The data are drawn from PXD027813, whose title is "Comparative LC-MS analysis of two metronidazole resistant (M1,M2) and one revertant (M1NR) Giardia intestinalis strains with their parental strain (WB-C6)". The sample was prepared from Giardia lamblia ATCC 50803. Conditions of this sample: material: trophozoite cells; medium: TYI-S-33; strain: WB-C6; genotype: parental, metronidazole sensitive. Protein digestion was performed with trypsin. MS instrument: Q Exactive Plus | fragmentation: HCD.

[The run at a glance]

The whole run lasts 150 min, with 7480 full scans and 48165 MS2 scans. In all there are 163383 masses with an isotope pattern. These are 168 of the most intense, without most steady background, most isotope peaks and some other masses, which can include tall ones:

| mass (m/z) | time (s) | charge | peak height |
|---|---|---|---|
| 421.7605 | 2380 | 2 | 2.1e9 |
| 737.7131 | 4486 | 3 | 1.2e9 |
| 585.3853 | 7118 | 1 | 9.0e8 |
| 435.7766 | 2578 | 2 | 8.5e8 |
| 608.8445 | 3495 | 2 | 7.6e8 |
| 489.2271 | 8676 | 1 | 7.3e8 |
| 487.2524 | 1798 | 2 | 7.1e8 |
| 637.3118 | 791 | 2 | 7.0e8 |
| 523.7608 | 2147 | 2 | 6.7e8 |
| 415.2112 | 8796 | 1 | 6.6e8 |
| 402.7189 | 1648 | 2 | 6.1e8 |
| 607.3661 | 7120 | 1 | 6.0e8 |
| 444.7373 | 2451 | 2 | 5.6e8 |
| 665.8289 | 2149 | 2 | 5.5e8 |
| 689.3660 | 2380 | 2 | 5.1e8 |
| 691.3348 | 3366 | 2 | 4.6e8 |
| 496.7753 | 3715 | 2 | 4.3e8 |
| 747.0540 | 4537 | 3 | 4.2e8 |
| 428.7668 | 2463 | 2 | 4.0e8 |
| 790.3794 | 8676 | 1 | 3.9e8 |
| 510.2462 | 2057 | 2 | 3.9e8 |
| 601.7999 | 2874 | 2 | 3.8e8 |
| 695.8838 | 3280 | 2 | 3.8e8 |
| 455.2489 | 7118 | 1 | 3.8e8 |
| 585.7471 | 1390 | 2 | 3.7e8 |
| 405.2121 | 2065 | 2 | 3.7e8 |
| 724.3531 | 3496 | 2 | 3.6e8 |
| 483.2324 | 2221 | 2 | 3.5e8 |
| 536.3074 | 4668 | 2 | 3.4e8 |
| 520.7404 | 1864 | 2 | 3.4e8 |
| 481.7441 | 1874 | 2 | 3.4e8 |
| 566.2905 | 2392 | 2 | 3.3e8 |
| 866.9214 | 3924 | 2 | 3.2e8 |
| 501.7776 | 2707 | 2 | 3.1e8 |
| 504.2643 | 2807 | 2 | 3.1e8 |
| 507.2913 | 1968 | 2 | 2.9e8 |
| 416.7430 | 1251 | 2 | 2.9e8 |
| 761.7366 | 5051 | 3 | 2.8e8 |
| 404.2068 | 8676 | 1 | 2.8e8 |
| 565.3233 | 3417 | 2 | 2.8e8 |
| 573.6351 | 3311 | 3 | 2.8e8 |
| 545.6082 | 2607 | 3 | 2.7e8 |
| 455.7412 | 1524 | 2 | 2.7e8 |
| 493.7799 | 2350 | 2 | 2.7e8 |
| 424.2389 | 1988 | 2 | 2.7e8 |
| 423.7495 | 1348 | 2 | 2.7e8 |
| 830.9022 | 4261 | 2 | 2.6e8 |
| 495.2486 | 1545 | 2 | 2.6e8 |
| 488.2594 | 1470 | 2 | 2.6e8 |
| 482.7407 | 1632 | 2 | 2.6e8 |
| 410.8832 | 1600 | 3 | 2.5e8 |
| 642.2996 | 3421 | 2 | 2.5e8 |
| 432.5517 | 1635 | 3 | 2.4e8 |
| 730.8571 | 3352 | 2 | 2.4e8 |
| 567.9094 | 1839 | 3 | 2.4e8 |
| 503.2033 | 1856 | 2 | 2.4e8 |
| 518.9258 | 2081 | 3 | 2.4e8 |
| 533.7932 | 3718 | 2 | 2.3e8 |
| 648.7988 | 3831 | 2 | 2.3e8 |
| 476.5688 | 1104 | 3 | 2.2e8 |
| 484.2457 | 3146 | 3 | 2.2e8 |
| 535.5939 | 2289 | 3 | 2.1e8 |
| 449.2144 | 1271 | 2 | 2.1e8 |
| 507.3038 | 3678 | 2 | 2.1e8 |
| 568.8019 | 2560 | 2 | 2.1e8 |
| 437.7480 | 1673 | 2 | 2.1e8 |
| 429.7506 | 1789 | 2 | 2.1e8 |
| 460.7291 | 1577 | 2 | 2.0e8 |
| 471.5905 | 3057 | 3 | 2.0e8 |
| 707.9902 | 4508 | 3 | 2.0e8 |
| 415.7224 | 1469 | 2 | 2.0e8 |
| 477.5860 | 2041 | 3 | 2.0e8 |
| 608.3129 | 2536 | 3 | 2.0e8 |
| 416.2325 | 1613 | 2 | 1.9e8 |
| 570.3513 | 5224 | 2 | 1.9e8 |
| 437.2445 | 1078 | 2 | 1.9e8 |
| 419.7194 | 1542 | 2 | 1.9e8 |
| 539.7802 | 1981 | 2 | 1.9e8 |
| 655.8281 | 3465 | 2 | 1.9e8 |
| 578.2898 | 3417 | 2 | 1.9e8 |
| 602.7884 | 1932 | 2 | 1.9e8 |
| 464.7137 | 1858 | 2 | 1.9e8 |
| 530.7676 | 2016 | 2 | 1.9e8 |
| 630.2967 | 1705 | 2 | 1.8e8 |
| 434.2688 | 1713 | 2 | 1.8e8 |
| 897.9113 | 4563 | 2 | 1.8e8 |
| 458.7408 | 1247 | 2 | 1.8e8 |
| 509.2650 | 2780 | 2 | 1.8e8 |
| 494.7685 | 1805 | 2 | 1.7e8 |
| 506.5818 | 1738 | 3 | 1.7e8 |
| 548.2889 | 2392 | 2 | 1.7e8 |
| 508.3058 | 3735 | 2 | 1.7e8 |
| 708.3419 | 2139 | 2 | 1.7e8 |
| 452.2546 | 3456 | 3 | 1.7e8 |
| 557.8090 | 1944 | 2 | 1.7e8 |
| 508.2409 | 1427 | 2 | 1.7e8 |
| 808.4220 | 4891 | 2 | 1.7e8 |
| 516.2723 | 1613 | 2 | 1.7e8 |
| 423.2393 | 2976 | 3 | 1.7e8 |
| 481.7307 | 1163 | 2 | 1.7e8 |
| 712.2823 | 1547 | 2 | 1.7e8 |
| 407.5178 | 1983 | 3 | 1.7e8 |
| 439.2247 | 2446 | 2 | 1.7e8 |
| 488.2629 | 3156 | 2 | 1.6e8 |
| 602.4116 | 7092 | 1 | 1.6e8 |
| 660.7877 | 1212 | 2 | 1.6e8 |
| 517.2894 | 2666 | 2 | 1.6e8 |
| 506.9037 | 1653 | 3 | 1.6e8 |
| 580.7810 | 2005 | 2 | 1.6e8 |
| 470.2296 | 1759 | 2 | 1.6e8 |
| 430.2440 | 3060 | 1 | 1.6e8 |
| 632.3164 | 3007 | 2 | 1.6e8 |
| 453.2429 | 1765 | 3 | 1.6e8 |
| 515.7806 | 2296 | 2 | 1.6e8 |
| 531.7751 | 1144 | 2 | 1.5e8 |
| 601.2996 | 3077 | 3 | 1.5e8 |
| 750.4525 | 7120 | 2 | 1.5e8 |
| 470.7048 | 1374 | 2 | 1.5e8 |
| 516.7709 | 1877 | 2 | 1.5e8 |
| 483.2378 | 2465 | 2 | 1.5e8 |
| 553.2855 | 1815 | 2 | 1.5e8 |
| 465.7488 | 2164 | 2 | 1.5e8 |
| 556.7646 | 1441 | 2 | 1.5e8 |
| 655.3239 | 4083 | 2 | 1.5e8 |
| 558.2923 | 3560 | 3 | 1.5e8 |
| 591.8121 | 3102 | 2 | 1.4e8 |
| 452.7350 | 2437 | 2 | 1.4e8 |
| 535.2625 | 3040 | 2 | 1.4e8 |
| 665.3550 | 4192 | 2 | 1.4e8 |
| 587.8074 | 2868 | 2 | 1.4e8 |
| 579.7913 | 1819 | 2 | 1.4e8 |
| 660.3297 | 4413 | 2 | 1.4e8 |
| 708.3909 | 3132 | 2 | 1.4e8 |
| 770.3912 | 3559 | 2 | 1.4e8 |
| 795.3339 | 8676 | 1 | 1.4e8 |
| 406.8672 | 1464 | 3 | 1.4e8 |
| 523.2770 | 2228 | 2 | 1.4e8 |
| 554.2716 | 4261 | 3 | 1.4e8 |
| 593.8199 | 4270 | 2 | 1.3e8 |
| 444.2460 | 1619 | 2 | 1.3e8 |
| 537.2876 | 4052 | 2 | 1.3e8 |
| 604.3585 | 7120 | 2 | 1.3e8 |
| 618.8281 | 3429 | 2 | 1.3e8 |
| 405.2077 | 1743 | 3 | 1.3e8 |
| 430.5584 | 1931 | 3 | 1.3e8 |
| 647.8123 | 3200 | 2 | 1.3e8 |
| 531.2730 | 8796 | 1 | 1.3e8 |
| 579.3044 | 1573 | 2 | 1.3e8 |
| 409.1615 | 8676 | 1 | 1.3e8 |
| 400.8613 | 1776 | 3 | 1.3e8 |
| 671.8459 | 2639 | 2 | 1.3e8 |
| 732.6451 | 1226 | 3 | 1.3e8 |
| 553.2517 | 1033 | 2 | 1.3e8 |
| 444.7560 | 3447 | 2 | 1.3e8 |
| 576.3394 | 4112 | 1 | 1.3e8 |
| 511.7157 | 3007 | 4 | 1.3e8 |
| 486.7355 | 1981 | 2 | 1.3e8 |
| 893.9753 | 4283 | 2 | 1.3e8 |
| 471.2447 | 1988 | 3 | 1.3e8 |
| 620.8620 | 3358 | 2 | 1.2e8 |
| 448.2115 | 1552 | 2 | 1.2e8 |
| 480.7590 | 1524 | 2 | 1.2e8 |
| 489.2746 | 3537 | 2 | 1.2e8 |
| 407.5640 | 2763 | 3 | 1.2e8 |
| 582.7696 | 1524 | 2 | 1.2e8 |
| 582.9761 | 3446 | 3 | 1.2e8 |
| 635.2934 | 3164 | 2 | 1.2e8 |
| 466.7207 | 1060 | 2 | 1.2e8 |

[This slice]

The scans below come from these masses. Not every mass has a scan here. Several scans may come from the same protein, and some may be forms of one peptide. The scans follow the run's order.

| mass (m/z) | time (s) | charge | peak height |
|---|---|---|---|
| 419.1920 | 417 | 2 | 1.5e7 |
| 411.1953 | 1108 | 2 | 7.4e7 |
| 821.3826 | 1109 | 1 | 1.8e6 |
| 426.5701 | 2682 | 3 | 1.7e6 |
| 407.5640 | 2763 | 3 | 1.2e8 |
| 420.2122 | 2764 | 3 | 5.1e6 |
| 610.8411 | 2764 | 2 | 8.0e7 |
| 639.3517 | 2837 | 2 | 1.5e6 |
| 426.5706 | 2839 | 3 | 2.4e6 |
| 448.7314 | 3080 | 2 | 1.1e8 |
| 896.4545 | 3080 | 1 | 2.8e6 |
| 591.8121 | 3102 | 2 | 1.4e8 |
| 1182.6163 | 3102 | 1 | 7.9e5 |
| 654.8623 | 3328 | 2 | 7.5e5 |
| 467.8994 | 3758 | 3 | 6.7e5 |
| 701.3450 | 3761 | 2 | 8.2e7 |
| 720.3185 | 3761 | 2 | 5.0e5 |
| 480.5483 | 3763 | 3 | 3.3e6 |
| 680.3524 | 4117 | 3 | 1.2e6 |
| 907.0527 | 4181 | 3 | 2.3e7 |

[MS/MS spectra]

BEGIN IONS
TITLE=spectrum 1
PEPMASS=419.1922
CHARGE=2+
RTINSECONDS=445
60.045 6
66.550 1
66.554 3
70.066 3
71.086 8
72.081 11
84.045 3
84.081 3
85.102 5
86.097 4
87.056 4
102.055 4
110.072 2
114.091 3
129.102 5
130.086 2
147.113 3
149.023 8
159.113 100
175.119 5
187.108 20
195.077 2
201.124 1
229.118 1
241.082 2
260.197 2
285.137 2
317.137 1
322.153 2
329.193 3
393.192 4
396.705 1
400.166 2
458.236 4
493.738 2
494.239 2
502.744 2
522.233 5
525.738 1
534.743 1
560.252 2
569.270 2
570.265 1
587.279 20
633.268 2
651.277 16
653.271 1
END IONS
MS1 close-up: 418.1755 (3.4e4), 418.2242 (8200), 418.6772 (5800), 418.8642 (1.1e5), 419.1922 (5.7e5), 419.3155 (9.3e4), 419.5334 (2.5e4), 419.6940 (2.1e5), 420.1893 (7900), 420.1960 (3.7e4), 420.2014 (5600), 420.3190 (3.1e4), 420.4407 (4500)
Peak identities: 175.119 y1 | 322.153 y2 | 393.192 y3 | 522.233 y4 | 651.277 y5 | 187.108 b2 | 329.193 y3-CH4SO | 458.236 y4-CH4SO | 587.279 y5-CH4SO | 633.268 y5-H2O | 317.137 y5-H2O 2+ | 60.045 a1 | 159.113 a2 | 201.124 int VE-CO | 229.118 int VE | 72.081 immonium V | 84.045 immonium E-H2O | 102.055 immonium E
Candidate peptides:
1. SVEEAM(+15.99)R: 99%
From: Peroxiredoxin 1 (GL50803_0014521, A8B338)

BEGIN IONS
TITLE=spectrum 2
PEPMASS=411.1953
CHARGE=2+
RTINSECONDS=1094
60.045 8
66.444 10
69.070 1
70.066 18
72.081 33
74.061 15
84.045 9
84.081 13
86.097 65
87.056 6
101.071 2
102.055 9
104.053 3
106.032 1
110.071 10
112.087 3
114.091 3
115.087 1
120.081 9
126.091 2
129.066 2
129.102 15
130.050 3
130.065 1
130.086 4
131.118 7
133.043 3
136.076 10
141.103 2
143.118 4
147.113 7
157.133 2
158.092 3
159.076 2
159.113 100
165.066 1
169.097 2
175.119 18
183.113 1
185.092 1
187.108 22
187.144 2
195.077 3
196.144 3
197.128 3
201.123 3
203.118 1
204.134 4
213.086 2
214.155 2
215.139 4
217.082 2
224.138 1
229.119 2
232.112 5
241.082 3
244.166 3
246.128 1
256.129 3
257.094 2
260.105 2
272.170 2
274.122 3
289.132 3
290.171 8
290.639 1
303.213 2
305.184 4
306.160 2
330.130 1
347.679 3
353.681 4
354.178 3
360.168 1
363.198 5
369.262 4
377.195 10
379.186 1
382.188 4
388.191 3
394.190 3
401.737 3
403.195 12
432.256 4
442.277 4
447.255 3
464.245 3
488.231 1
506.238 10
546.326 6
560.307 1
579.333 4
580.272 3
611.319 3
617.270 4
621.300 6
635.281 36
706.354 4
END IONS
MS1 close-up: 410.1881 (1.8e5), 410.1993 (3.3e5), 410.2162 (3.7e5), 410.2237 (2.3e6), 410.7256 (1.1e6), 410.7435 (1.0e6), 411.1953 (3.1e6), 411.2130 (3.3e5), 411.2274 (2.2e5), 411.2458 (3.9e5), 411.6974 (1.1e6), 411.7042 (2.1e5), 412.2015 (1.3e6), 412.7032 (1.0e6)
Against scan 1, this peptide measures about 15.99 Da lighter. Recurring here: that scan's b2 and y1. Shifted by that mass: that scan's y2 to 306.160, y3 to 377.195, y4 to 506.238, y5 to 635.281.
Peak identities: 175.119 y1 | 306.160 y2 | 377.195 y3 | 506.238 y4 | 635.281 y5 | 187.108 b2 | 158.092 y1-NH3 | 289.132 y2-NH3 | 360.168 y3-NH3 | 488.231 y4-H2O | 617.270 y5-H2O | 169.097 b2-H2O | 60.045 a1 | 159.113 a2 | 330.130 int EEA | 72.081 immonium V | 84.045 immonium E-H2O | 102.055 immonium E | 104.053 immonium M | 112.087 immonium R-NH3
Candidate peptides:
1. SVEEAMR: 99%
From: Peroxiredoxin 1 (GL50803_0014521, A8B338)
Likely also present: IC(+57.02)VAATGK (2+), giving 147.113 y1 | 204.134 y2 | 274.122 b2 | 305.184 y3 | 447.255 y5 | 546.326 y6 | 706.354 y7

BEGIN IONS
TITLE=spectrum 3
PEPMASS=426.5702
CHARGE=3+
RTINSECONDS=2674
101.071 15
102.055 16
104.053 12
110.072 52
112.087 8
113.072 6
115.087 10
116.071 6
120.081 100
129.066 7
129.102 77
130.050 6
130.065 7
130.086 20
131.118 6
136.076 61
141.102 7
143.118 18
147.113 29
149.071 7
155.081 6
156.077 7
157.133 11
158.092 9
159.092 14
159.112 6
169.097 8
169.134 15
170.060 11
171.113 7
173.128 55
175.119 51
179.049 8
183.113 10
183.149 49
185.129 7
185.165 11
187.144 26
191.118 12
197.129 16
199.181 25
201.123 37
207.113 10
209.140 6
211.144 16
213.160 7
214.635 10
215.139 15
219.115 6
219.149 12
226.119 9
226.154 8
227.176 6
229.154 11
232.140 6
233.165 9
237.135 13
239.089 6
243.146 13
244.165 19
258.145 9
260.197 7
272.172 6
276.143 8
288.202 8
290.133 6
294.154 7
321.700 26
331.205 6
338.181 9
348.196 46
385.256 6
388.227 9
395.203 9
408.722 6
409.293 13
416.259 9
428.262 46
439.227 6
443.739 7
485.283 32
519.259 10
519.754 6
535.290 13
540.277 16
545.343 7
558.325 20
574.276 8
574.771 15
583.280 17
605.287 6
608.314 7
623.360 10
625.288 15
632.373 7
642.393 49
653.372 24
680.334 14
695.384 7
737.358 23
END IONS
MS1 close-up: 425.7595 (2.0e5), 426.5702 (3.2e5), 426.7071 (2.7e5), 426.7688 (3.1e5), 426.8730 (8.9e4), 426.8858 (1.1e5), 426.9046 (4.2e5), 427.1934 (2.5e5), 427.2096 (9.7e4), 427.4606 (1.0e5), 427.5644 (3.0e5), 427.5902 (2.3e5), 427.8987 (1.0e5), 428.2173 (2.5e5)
Peak identities: 175.119 y1 | 232.140 y2 | 331.205 y3 | 428.262 y4 | 214.635 y4 2+ | 237.135 b2 | 338.181 b3 | 737.358 b6 | 158.092 y1-NH3 | 695.384 y6-H2O | 348.196 y6-H2O 2+ | 209.140 a2 | 110.072 immonium H | 112.087 immonium R-NH3
Candidate peptides:
1. HVTIND(+57.02)LPVGR: 25%
2. (+57.02)-HVTINDLPVGR: 5%
3. other: 70%
From: Peroxiredoxin 1 (GL50803_0014521, A8B338), if the peptide is right

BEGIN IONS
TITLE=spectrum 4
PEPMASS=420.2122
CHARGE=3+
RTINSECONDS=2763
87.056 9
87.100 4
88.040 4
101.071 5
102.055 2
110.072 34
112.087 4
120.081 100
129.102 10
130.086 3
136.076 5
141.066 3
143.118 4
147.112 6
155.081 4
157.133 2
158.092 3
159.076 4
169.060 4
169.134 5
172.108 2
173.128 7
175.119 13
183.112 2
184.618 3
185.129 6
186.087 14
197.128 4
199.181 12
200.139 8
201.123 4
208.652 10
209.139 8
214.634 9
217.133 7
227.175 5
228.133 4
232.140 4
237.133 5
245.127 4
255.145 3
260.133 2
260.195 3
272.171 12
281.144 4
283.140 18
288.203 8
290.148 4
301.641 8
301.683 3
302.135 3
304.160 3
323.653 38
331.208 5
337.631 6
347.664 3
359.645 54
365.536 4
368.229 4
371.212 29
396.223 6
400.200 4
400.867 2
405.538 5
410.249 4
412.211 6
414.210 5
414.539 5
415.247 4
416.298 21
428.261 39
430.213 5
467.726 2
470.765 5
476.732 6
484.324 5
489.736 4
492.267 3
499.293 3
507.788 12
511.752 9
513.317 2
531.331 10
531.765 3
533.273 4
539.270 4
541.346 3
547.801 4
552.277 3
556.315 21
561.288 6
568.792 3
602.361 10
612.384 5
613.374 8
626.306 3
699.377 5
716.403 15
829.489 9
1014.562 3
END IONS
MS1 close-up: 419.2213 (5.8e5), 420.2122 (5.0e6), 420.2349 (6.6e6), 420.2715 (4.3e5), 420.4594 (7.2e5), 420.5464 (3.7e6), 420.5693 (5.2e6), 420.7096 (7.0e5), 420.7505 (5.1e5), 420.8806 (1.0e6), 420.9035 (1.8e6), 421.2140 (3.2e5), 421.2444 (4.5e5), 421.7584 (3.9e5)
Peak identities: 175.119 y1 | 232.140 y2 | 331.208 y3 | 428.261 y4 | 214.634 y4 2+ | 541.346 y5 | 347.664 y6 2+ | 511.752 y9 2+ | 561.288 y10 2+ | 237.133 b2 | 359.645 b6 2+ | 158.092 y1-NH3 | 410.249 y4-H2O | 552.277 y10-H2O 2+ | 217.133 b4-H2O 2+ | 209.139 a2 | 414.210 parent-H2O 3+ | 414.539 parent-NH3 3+ | 87.056 immonium N | 110.072 immonium H | 112.087 immonium R-NH3
Candidate peptides:
1. HVTINDLPVGR with a calcium ion in place of two protons (+37.947 Da) (unlocalised): 90%
From: Peroxiredoxin 1 (GL50803_0014521, A8B338)

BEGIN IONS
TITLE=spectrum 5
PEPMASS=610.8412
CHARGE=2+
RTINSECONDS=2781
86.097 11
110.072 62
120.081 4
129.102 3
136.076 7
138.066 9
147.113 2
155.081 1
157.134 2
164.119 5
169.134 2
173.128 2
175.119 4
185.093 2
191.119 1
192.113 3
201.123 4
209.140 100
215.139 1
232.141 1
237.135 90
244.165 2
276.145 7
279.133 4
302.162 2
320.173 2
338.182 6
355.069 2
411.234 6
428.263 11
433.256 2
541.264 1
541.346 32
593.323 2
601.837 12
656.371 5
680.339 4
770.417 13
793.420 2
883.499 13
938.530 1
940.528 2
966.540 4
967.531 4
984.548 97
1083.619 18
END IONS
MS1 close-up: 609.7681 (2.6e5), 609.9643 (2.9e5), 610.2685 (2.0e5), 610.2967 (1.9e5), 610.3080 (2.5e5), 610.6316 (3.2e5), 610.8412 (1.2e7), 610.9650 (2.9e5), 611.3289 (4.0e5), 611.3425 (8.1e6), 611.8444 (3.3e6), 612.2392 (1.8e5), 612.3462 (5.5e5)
Compared with scan 4, this peptide measures about 37.95 Da lighter. Recurring here: scan 4's b2, y1, y2, y4 and y5.
Peak identities: 175.119 y1 | 232.141 y2 | 428.263 y4 | 541.346 y5 | 656.371 y6 | 770.417 y7 | 883.499 y8 | 984.548 y9 | 1083.619 y10 | 237.135 b2 | 338.182 b3 | 680.339 b6 | 793.420 b7 | 411.234 y4-NH3 | 966.540 y9-H2O | 967.531 y9-NH3 | 320.173 b3-H2O | 433.256 b4-H2O | 209.140 a2 | 601.837 parent-H2O 2+ | 173.128 int VT-CO | 201.123 int VT | 215.139 int TI | 86.097 immonium L/I | 110.072 immonium H
Candidate peptides:
1. HVTINDLPVGR: 99%
From: Peroxiredoxin 1 (GL50803_0014521, A8B338)

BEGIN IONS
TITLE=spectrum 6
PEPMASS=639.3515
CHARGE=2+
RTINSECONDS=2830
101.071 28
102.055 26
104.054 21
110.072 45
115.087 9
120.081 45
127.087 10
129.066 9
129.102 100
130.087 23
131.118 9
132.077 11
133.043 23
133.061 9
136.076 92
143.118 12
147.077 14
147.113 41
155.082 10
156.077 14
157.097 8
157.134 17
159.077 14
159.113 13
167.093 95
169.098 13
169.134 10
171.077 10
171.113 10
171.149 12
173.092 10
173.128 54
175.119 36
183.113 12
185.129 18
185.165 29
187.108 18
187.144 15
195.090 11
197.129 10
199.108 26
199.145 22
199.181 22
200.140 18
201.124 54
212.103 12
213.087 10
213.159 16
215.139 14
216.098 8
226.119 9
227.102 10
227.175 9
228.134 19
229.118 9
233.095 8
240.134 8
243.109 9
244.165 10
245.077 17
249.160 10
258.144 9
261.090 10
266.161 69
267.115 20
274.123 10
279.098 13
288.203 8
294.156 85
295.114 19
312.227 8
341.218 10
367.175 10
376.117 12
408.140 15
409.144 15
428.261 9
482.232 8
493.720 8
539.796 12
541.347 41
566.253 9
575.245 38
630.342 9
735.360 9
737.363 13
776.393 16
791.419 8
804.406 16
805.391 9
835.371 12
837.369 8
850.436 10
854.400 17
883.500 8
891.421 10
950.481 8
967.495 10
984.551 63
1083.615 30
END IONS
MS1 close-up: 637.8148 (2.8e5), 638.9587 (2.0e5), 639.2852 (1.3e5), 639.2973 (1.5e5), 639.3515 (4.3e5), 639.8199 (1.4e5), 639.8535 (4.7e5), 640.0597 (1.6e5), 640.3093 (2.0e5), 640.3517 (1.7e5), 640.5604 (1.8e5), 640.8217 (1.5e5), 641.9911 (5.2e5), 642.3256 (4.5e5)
Against scan 5, this peptide measures about 57.02 Da heavier. Recurring here: that scan's y1, y4, y5, y8, y9 and y10. Moved by the same mass: that scan's b2 to 294.156, b6 to 737.363, b7 to 850.436.
Peak identities: 175.119 y1 | 428.261 y4 | 541.347 y5 | 883.500 y8 | 984.551 y9 | 1083.615 y10 | 294.156 b2 | 737.363 b6 | 850.436 b7 | 167.093 a1 | 266.161 a2 | 630.342 parent-H2O 2+ | 110.072 immonium H
Candidate peptides:
1. H(+57.02)VTINDLPVGR: 85%
2. other: 15%
From: Peroxiredoxin 1 (GL50803_0014521, A8B338)

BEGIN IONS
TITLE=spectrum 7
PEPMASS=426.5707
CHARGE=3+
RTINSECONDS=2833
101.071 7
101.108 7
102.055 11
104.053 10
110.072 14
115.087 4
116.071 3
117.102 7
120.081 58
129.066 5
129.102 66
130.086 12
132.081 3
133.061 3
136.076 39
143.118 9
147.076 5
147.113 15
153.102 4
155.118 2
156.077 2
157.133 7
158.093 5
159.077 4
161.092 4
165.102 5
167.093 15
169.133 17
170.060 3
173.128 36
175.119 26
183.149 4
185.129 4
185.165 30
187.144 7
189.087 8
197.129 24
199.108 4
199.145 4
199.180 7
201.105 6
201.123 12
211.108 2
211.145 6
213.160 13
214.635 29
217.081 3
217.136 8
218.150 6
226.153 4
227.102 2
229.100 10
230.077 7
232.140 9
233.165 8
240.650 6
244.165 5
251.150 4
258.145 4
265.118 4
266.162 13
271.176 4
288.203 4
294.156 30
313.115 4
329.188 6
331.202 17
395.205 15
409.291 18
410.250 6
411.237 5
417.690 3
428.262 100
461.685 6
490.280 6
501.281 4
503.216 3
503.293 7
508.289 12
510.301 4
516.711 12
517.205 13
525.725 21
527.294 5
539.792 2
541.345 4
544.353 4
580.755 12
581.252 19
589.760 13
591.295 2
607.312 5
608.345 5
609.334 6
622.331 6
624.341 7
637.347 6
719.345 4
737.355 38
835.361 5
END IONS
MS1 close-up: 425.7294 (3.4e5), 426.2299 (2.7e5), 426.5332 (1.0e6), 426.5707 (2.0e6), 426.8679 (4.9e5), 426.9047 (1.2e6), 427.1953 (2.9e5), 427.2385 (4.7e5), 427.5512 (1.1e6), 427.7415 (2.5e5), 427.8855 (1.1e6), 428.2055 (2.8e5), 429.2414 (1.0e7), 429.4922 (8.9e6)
The same neutral mass as scan 6, in a different charge state and at about the same time. Recurring here: scan 6's b2, b6, y1, y4 and y5.
Peak identities: 175.119 y1 | 232.140 y2 | 428.262 y4 | 214.635 y4 2+ | 541.345 y5 | 271.176 y5 2+ | 294.156 b2 | 395.205 b3 | 508.289 b4 | 622.331 b5 | 737.355 b6 | 158.093 y1-NH3 | 410.250 y4-H2O | 411.237 y4-NH3 | 490.280 b4-H2O | 719.345 b6-H2O | 167.093 a1 | 266.162 a2 | 110.072 immonium H
Candidate peptides:
1. H(+57.02)VTINDLPVGR: 55%
2. (+57.02)-HVTINDLPVGR: 20%
3. other: 25%
From: Peroxiredoxin 1 (GL50803_0014521, A8B338), if the peptide is right

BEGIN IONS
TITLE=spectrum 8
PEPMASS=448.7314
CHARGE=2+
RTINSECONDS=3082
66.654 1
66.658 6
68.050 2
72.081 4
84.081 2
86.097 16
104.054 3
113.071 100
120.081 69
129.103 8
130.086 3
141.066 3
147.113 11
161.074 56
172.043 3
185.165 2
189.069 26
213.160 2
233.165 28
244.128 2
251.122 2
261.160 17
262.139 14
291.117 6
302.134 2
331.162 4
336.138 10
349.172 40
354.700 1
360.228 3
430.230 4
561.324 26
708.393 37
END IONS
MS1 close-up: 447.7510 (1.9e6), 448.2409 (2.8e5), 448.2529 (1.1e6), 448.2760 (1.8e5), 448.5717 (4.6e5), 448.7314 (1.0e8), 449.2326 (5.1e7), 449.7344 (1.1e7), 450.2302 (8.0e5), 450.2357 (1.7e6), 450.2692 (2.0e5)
Peak identities: 147.113 y1 | 262.139 y2 | 349.172 y3 | 561.324 y5 | 708.393 y6 | 354.700 y6 2+ | 189.069 b2 | 336.138 b3 | 129.103 y1-H2O | 130.086 y1-NH3 | 244.128 y2-H2O | 331.162 y3-H2O | 430.230 y4-H2O | 161.074 a2 | 185.165 int IV-CO | 213.160 int IV | 233.165 int FI-CO | 261.160 int FI | 302.134 int VSD | 360.228 int FIV | 72.081 immonium V | 84.081 immonium K-NH3 | 86.097 immonium L/I | 104.054 immonium M | 120.081 immonium F
Candidate peptides:
1. GMFIVSDK: 99%
From: Peroxiredoxin 1 (GL50803_0014521, A8B338)

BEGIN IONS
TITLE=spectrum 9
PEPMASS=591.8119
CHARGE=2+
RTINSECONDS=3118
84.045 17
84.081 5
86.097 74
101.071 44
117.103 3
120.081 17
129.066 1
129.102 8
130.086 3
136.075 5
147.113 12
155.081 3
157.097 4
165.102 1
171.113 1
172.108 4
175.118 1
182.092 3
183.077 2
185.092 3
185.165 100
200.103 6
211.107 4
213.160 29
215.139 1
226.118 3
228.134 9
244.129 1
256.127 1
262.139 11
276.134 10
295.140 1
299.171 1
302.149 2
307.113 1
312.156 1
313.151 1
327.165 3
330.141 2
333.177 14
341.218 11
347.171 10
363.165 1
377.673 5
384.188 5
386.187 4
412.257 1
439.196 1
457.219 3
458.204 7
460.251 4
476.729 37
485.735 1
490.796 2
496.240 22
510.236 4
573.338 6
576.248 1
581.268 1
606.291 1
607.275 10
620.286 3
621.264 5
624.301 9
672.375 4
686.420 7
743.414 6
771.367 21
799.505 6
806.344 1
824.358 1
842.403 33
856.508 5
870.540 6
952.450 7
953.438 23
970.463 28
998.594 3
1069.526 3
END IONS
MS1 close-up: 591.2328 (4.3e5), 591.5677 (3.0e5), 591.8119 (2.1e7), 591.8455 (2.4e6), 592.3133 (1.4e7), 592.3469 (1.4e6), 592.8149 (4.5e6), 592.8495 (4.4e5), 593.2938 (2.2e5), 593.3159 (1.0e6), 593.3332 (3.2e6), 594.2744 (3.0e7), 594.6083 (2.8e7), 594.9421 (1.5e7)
Peak identities: 147.113 y1 | 262.139 y2 | 333.177 y3 | 496.240 y4 | 624.301 y5 | 771.367 y6 | 386.187 y6 2+ | 842.403 y7 | 970.463 y8 | 485.735 y8 2+ | 1069.526 y9 | 213.160 b2 | 341.218 b3 | 412.257 b4 | 129.102 y1-H2O | 130.086 y1-NH3 | 244.129 y2-H2O | 606.291 y5-H2O | 607.275 y5-NH3 | 377.673 y6-NH3 2+ | 952.450 y8-H2O | 953.438 y8-NH3 | 476.729 y8-H2O 2+ | 185.165 a2 | 172.108 int QA-CO | 200.103 int QA | 228.134 int VQ | 276.134 int FQ | 299.171 int VQA | 347.171 int QAF | 363.165 int QYA | 439.196 int FQY | 510.236 int AFQY | 84.045 immonium Q-NH3 | 84.081 immonium K-NH3 | 86.097 immonium L/I | 101.071 immonium Q | 120.081 immonium F | 136.075 immonium Y
Candidate peptides:
1. LVQAFQYADK: 99%
From: Peroxiredoxin 1 (GL50803_0014521, A8B338)
Likely also present: SPQAIILSPTR (2+), giving 175.118 y1 | 185.092 b2 | 313.151 b3 | 384.188 b4 | 460.251 y4 | 573.338 y5 | 686.420 y6 | 799.505 y7 | 870.540 y8 | 998.594 y9

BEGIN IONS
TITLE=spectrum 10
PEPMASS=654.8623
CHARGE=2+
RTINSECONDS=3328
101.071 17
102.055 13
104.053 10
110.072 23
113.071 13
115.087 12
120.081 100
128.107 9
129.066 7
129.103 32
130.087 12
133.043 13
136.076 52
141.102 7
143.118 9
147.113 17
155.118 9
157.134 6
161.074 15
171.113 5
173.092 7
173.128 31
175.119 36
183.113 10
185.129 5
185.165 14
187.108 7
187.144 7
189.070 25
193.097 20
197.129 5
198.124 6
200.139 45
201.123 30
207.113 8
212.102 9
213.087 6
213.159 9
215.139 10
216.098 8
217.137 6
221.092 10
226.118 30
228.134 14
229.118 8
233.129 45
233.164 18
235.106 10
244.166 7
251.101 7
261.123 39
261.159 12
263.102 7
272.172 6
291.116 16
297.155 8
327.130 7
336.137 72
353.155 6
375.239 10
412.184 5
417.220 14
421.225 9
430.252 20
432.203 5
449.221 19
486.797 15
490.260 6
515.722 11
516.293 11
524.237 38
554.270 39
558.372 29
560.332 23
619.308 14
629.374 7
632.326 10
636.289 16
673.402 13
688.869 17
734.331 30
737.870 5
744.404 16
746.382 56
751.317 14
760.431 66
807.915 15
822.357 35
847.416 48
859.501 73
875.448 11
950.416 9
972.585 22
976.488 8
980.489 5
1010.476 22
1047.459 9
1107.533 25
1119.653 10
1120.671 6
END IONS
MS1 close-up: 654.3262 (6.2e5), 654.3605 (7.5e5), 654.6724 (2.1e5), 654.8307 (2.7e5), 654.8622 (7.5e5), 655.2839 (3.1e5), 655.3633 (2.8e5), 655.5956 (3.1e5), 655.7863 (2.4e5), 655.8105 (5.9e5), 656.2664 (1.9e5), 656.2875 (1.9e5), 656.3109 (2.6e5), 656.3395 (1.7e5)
Peak identities: 175.119 y1 | 558.372 y5 | 673.402 y6 | 760.431 y7 | 859.501 y8 | 430.252 y8 2+ | 972.585 y9 | 486.797 y9 2+ | 1119.653 y10 | 560.332 y10 2+ | 189.070 b2 | 336.137 b3 | 449.221 b4 | 161.074 a2 | 421.225 a4 | 104.053 immonium M | 120.081 immonium F
Candidate peptides:
1. GMFIVSDKGVVR picked at isotope +1: 99%
From: Peroxiredoxin 1 (GL50803_0014521, A8B338)

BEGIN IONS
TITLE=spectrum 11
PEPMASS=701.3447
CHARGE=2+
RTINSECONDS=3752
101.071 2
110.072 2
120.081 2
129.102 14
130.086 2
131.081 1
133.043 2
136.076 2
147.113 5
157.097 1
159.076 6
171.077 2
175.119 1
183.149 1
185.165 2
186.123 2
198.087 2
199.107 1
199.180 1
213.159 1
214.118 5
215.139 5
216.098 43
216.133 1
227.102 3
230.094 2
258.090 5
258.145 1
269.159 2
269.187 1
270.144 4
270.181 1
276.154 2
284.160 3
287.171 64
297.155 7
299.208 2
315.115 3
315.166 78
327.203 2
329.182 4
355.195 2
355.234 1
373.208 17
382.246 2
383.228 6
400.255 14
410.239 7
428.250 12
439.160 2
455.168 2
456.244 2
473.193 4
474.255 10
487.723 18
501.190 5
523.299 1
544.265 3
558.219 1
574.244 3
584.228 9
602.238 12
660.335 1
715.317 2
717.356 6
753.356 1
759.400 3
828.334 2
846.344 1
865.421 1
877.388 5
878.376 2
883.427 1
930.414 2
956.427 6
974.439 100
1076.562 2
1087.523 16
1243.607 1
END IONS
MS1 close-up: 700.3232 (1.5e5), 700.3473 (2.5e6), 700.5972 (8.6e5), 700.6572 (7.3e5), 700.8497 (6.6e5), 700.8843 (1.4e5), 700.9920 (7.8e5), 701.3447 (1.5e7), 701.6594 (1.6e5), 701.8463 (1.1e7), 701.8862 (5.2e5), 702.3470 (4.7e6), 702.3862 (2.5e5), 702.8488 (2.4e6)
Peak identities: 147.113 y1 | 276.154 y2 | 373.208 y3 | 474.255 y4 | 660.335 y5 | 717.356 y6 | 877.388 y7 | 974.439 y8 | 487.723 y8 2+ | 1087.523 y9 | 544.265 y9 2+ | 1243.607 y11 | 159.076 b2 | 216.098 b3 | 315.166 b4 | 428.250 b5 | 129.102 y1-H2O | 130.086 y1-NH3 | 258.145 y2-H2O | 355.195 y3-H2O | 456.244 y4-H2O | 956.427 y8-H2O | 198.087 b3-H2O | 297.155 b4-H2O | 410.239 b5-H2O | 131.081 a2 | 287.171 a4 | 400.255 a5 | 157.097 int GV | 185.165 int VI-CO | 199.107 int TP | 213.159 int VI | 214.118 int GGV | 227.102 int PE | 230.094 int PC(+57.02)-CO | 258.090 int PC(+57.02) | 270.181 int GVI | 315.115 int PC(+57.02)G | 327.203 int GGVI | 501.190 int PC(+57.02)GW | 602.238 int PC(+57.02)GWT | 133.043 immonium C(cam)
Candidate peptides:
1. TGGVIPC(+57.02)GWTPEK: 99%
From: Peroxiredoxin 1 (GL50803_0014521, A8B338)

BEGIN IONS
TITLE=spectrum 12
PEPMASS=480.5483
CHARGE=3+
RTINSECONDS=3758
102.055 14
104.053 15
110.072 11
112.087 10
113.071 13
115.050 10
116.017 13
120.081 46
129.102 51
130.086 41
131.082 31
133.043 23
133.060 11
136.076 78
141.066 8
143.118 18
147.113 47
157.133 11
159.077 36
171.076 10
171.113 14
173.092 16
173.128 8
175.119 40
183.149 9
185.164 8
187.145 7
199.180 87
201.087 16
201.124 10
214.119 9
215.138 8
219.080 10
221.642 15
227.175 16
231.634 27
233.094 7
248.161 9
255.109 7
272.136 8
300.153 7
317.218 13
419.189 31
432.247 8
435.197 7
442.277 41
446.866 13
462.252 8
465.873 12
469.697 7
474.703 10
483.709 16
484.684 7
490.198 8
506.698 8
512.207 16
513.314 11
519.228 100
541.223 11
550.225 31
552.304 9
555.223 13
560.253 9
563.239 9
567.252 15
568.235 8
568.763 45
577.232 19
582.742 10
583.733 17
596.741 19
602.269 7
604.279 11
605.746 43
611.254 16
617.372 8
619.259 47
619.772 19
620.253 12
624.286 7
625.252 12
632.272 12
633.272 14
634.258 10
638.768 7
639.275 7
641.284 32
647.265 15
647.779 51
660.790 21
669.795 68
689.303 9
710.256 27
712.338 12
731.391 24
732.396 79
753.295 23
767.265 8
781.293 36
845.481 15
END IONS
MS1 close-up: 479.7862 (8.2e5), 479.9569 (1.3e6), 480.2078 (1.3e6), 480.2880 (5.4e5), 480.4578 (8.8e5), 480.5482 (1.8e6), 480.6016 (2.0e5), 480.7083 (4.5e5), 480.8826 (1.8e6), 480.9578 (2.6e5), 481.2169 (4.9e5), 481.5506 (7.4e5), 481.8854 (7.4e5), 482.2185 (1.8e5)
Against scan 11, the neutral mass is about 37.95 Da heavier. Recurring here: scan 11's b2 and y1. Shifted by that mass, divided by the ion's charge: that scan's y4 to 512.207, y8 2+ to 506.698, y9 2+ to 563.239.
Peak identities: 147.113 y1 | 512.207 y4 | 506.698 y8 2+ | 563.239 y9 2+ | 641.284 y11 2+ | 669.795 y12 2+ | 446.866 y12 3+ | 159.077 b2 | 129.102 y1-H2O | 130.086 y1-NH3 | 660.790 y12-H2O 2+ | 141.066 b2-H2O | 131.082 a2 | 133.043 immonium C(cam)
Candidate peptides:
1. TGGVIPC(+57.02)GWTPEK with a calcium ion in place of two protons (+37.947 Da); the site is not settled: 90%
From: Peroxiredoxin 1 (GL50803_0014521, A8B338)

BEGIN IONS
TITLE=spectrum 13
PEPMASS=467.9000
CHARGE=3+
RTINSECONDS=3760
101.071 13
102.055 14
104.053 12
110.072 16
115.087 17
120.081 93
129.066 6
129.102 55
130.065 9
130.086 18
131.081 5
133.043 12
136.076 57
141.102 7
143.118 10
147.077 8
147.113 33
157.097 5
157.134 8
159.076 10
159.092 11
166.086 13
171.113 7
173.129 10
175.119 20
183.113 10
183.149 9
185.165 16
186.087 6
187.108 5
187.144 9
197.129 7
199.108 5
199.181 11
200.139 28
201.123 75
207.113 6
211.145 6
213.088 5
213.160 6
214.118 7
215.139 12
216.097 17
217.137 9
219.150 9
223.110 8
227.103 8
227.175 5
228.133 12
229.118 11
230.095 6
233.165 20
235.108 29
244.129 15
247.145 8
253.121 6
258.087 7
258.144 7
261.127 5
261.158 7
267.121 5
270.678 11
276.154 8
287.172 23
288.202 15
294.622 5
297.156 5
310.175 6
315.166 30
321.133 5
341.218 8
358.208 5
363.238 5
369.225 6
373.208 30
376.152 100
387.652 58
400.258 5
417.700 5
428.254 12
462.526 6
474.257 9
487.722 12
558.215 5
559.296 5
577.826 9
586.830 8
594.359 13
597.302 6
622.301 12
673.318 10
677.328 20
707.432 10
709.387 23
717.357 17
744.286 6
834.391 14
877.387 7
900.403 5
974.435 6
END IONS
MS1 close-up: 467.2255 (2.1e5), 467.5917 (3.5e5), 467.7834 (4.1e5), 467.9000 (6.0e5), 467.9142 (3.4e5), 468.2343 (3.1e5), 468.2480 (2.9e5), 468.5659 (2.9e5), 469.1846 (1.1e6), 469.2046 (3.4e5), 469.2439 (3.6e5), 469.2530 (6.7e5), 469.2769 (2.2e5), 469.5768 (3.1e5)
Same neutral mass as scan 11, at another charge and at about the same time. Recurring here: that scan's y1, y2, y3, y4, y6, y7, y8 and y8 2+.
Peak identities: 147.113 y1 | 276.154 y2 | 373.208 y3 | 187.108 y3 2+ | 474.257 y4 | 717.357 y6 | 877.387 y7 | 974.435 y8 | 487.722 y8 2+ | 159.076 b2 | 216.097 b3 | 315.166 b4 | 428.254 b5 | 129.102 y1-H2O | 130.086 y1-NH3 | 258.144 y2-H2O | 229.118 y4-NH3 2+ | 297.156 b4-H2O | 131.081 a2 | 287.172 a4 | 400.258 a5 | 102.055 immonium E | 133.043 immonium C(cam) | 159.092 immonium W
Candidate peptides:
1. TGGVIPC(+57.02)GWTPEK: 99%
From: Peroxiredoxin 1 (GL50803_0014521, A8B338)

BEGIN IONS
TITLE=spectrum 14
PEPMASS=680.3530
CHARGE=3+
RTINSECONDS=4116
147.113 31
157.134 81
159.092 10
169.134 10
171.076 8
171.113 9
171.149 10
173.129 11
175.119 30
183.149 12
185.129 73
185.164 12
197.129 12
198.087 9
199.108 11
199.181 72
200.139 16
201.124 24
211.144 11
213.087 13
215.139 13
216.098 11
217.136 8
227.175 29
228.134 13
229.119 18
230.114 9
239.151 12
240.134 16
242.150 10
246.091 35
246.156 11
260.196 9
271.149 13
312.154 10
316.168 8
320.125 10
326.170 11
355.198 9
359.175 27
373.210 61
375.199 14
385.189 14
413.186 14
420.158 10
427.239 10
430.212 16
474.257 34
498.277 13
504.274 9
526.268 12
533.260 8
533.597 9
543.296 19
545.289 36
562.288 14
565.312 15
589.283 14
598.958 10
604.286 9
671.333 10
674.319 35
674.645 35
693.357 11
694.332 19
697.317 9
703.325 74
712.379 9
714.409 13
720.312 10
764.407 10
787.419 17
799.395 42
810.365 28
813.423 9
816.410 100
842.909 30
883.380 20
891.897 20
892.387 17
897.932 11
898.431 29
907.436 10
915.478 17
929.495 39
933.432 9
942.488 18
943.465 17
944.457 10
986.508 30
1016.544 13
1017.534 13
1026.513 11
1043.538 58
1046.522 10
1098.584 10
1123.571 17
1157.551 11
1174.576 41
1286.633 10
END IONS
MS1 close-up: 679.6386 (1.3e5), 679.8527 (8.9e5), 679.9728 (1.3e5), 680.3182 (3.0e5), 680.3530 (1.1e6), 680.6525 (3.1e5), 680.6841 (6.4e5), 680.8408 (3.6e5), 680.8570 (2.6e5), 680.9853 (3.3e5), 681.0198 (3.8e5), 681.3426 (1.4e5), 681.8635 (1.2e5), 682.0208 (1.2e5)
Peak identities: 175.119 y1 | 545.289 y4 | 787.419 y6 | 915.478 y7 | 986.508 y8 | 1123.571 y9 | 562.288 y9 2+ | 1286.633 y10 | 693.357 y11 2+ | 799.395 y13 2+ | 842.909 y14 2+ | 227.175 b2 | 897.932 y15-H2O 2+ | 199.181 a2 | 312.154 int PDV
Candidate peptides:
1. LLQSPDVYHAQLEPC(+57.02)LR: 99%
From: Uncharacterized protein (GL50803_004017, D3KH42)

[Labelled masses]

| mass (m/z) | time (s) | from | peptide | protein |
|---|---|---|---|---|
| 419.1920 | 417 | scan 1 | SVEEAM(+15.99)R | Peroxiredoxin 1 (A8B338) |
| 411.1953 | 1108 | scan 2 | SVEEAMR | Peroxiredoxin 1 (A8B338) |
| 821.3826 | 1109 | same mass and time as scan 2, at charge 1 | SVEEAMR | Peroxiredoxin 1 (A8B338) |
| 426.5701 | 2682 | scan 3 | HVTIND(+57.02)LPVGR (only a guess) | Peroxiredoxin 1 (A8B338), if the peptide is right |
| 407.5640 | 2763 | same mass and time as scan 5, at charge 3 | HVTINDLPVGR | Peroxiredoxin 1 (A8B338) |
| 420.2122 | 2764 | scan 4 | HVTINDLPVGR and a calcium ion in place of two protons (+37.947 Da), position not fixed by the fragments | Peroxiredoxin 1 (A8B338) |
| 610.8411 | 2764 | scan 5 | HVTINDLPVGR | Peroxiredoxin 1 (A8B338) |
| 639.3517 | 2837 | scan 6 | H(+57.02)VTINDLPVGR | Peroxiredoxin 1 (A8B338) |
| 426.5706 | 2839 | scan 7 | H(+57.02)VTINDLPVGR (uncertain) | Peroxiredoxin 1 (A8B338), if the peptide is right |
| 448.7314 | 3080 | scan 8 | GMFIVSDK | Peroxiredoxin 1 (A8B338) |
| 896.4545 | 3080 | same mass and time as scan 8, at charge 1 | GMFIVSDK | Peroxiredoxin 1 (A8B338) |
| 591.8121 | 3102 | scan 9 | LVQAFQYADK | Peroxiredoxin 1 (A8B338) |
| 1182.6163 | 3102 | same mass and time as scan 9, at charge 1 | LVQAFQYADK | Peroxiredoxin 1 (A8B338) |
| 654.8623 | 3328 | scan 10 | GMFIVSDKGVVR picked at isotope +1 | Peroxiredoxin 1 (A8B338) |
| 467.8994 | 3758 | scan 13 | TGGVIPC(+57.02)GWTPEK | Peroxiredoxin 1 (A8B338) |
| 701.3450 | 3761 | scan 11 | TGGVIPC(+57.02)GWTPEK | Peroxiredoxin 1 (A8B338) |
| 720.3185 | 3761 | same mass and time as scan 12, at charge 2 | TGGVIPC(+57.02)GWTPEK plus a calcium ion in place of two protons (+37.947 Da), site not determined | Peroxiredoxin 1 (A8B338) |
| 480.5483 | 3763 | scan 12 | TGGVIPC(+57.02)GWTPEK with a calcium ion in place of two protons (+37.947 Da); the site is not settled | Peroxiredoxin 1 (A8B338) |
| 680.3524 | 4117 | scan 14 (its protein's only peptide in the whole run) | LLQSPDVYHAQLEPC(+57.02)LR | Uncharacterized protein (D3KH42) (rests on one peptide) |
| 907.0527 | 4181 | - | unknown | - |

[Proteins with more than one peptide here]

- Scans 1, 2, 4, 5, 6, 8, 9, 10, 11, 12 and 13: 6 peptides of Peroxiredoxin 1 (GL50803_0014521, A8B338). These scans cover residues 128-180 of its 201 residues. Scans 3 and 7 may belong here too.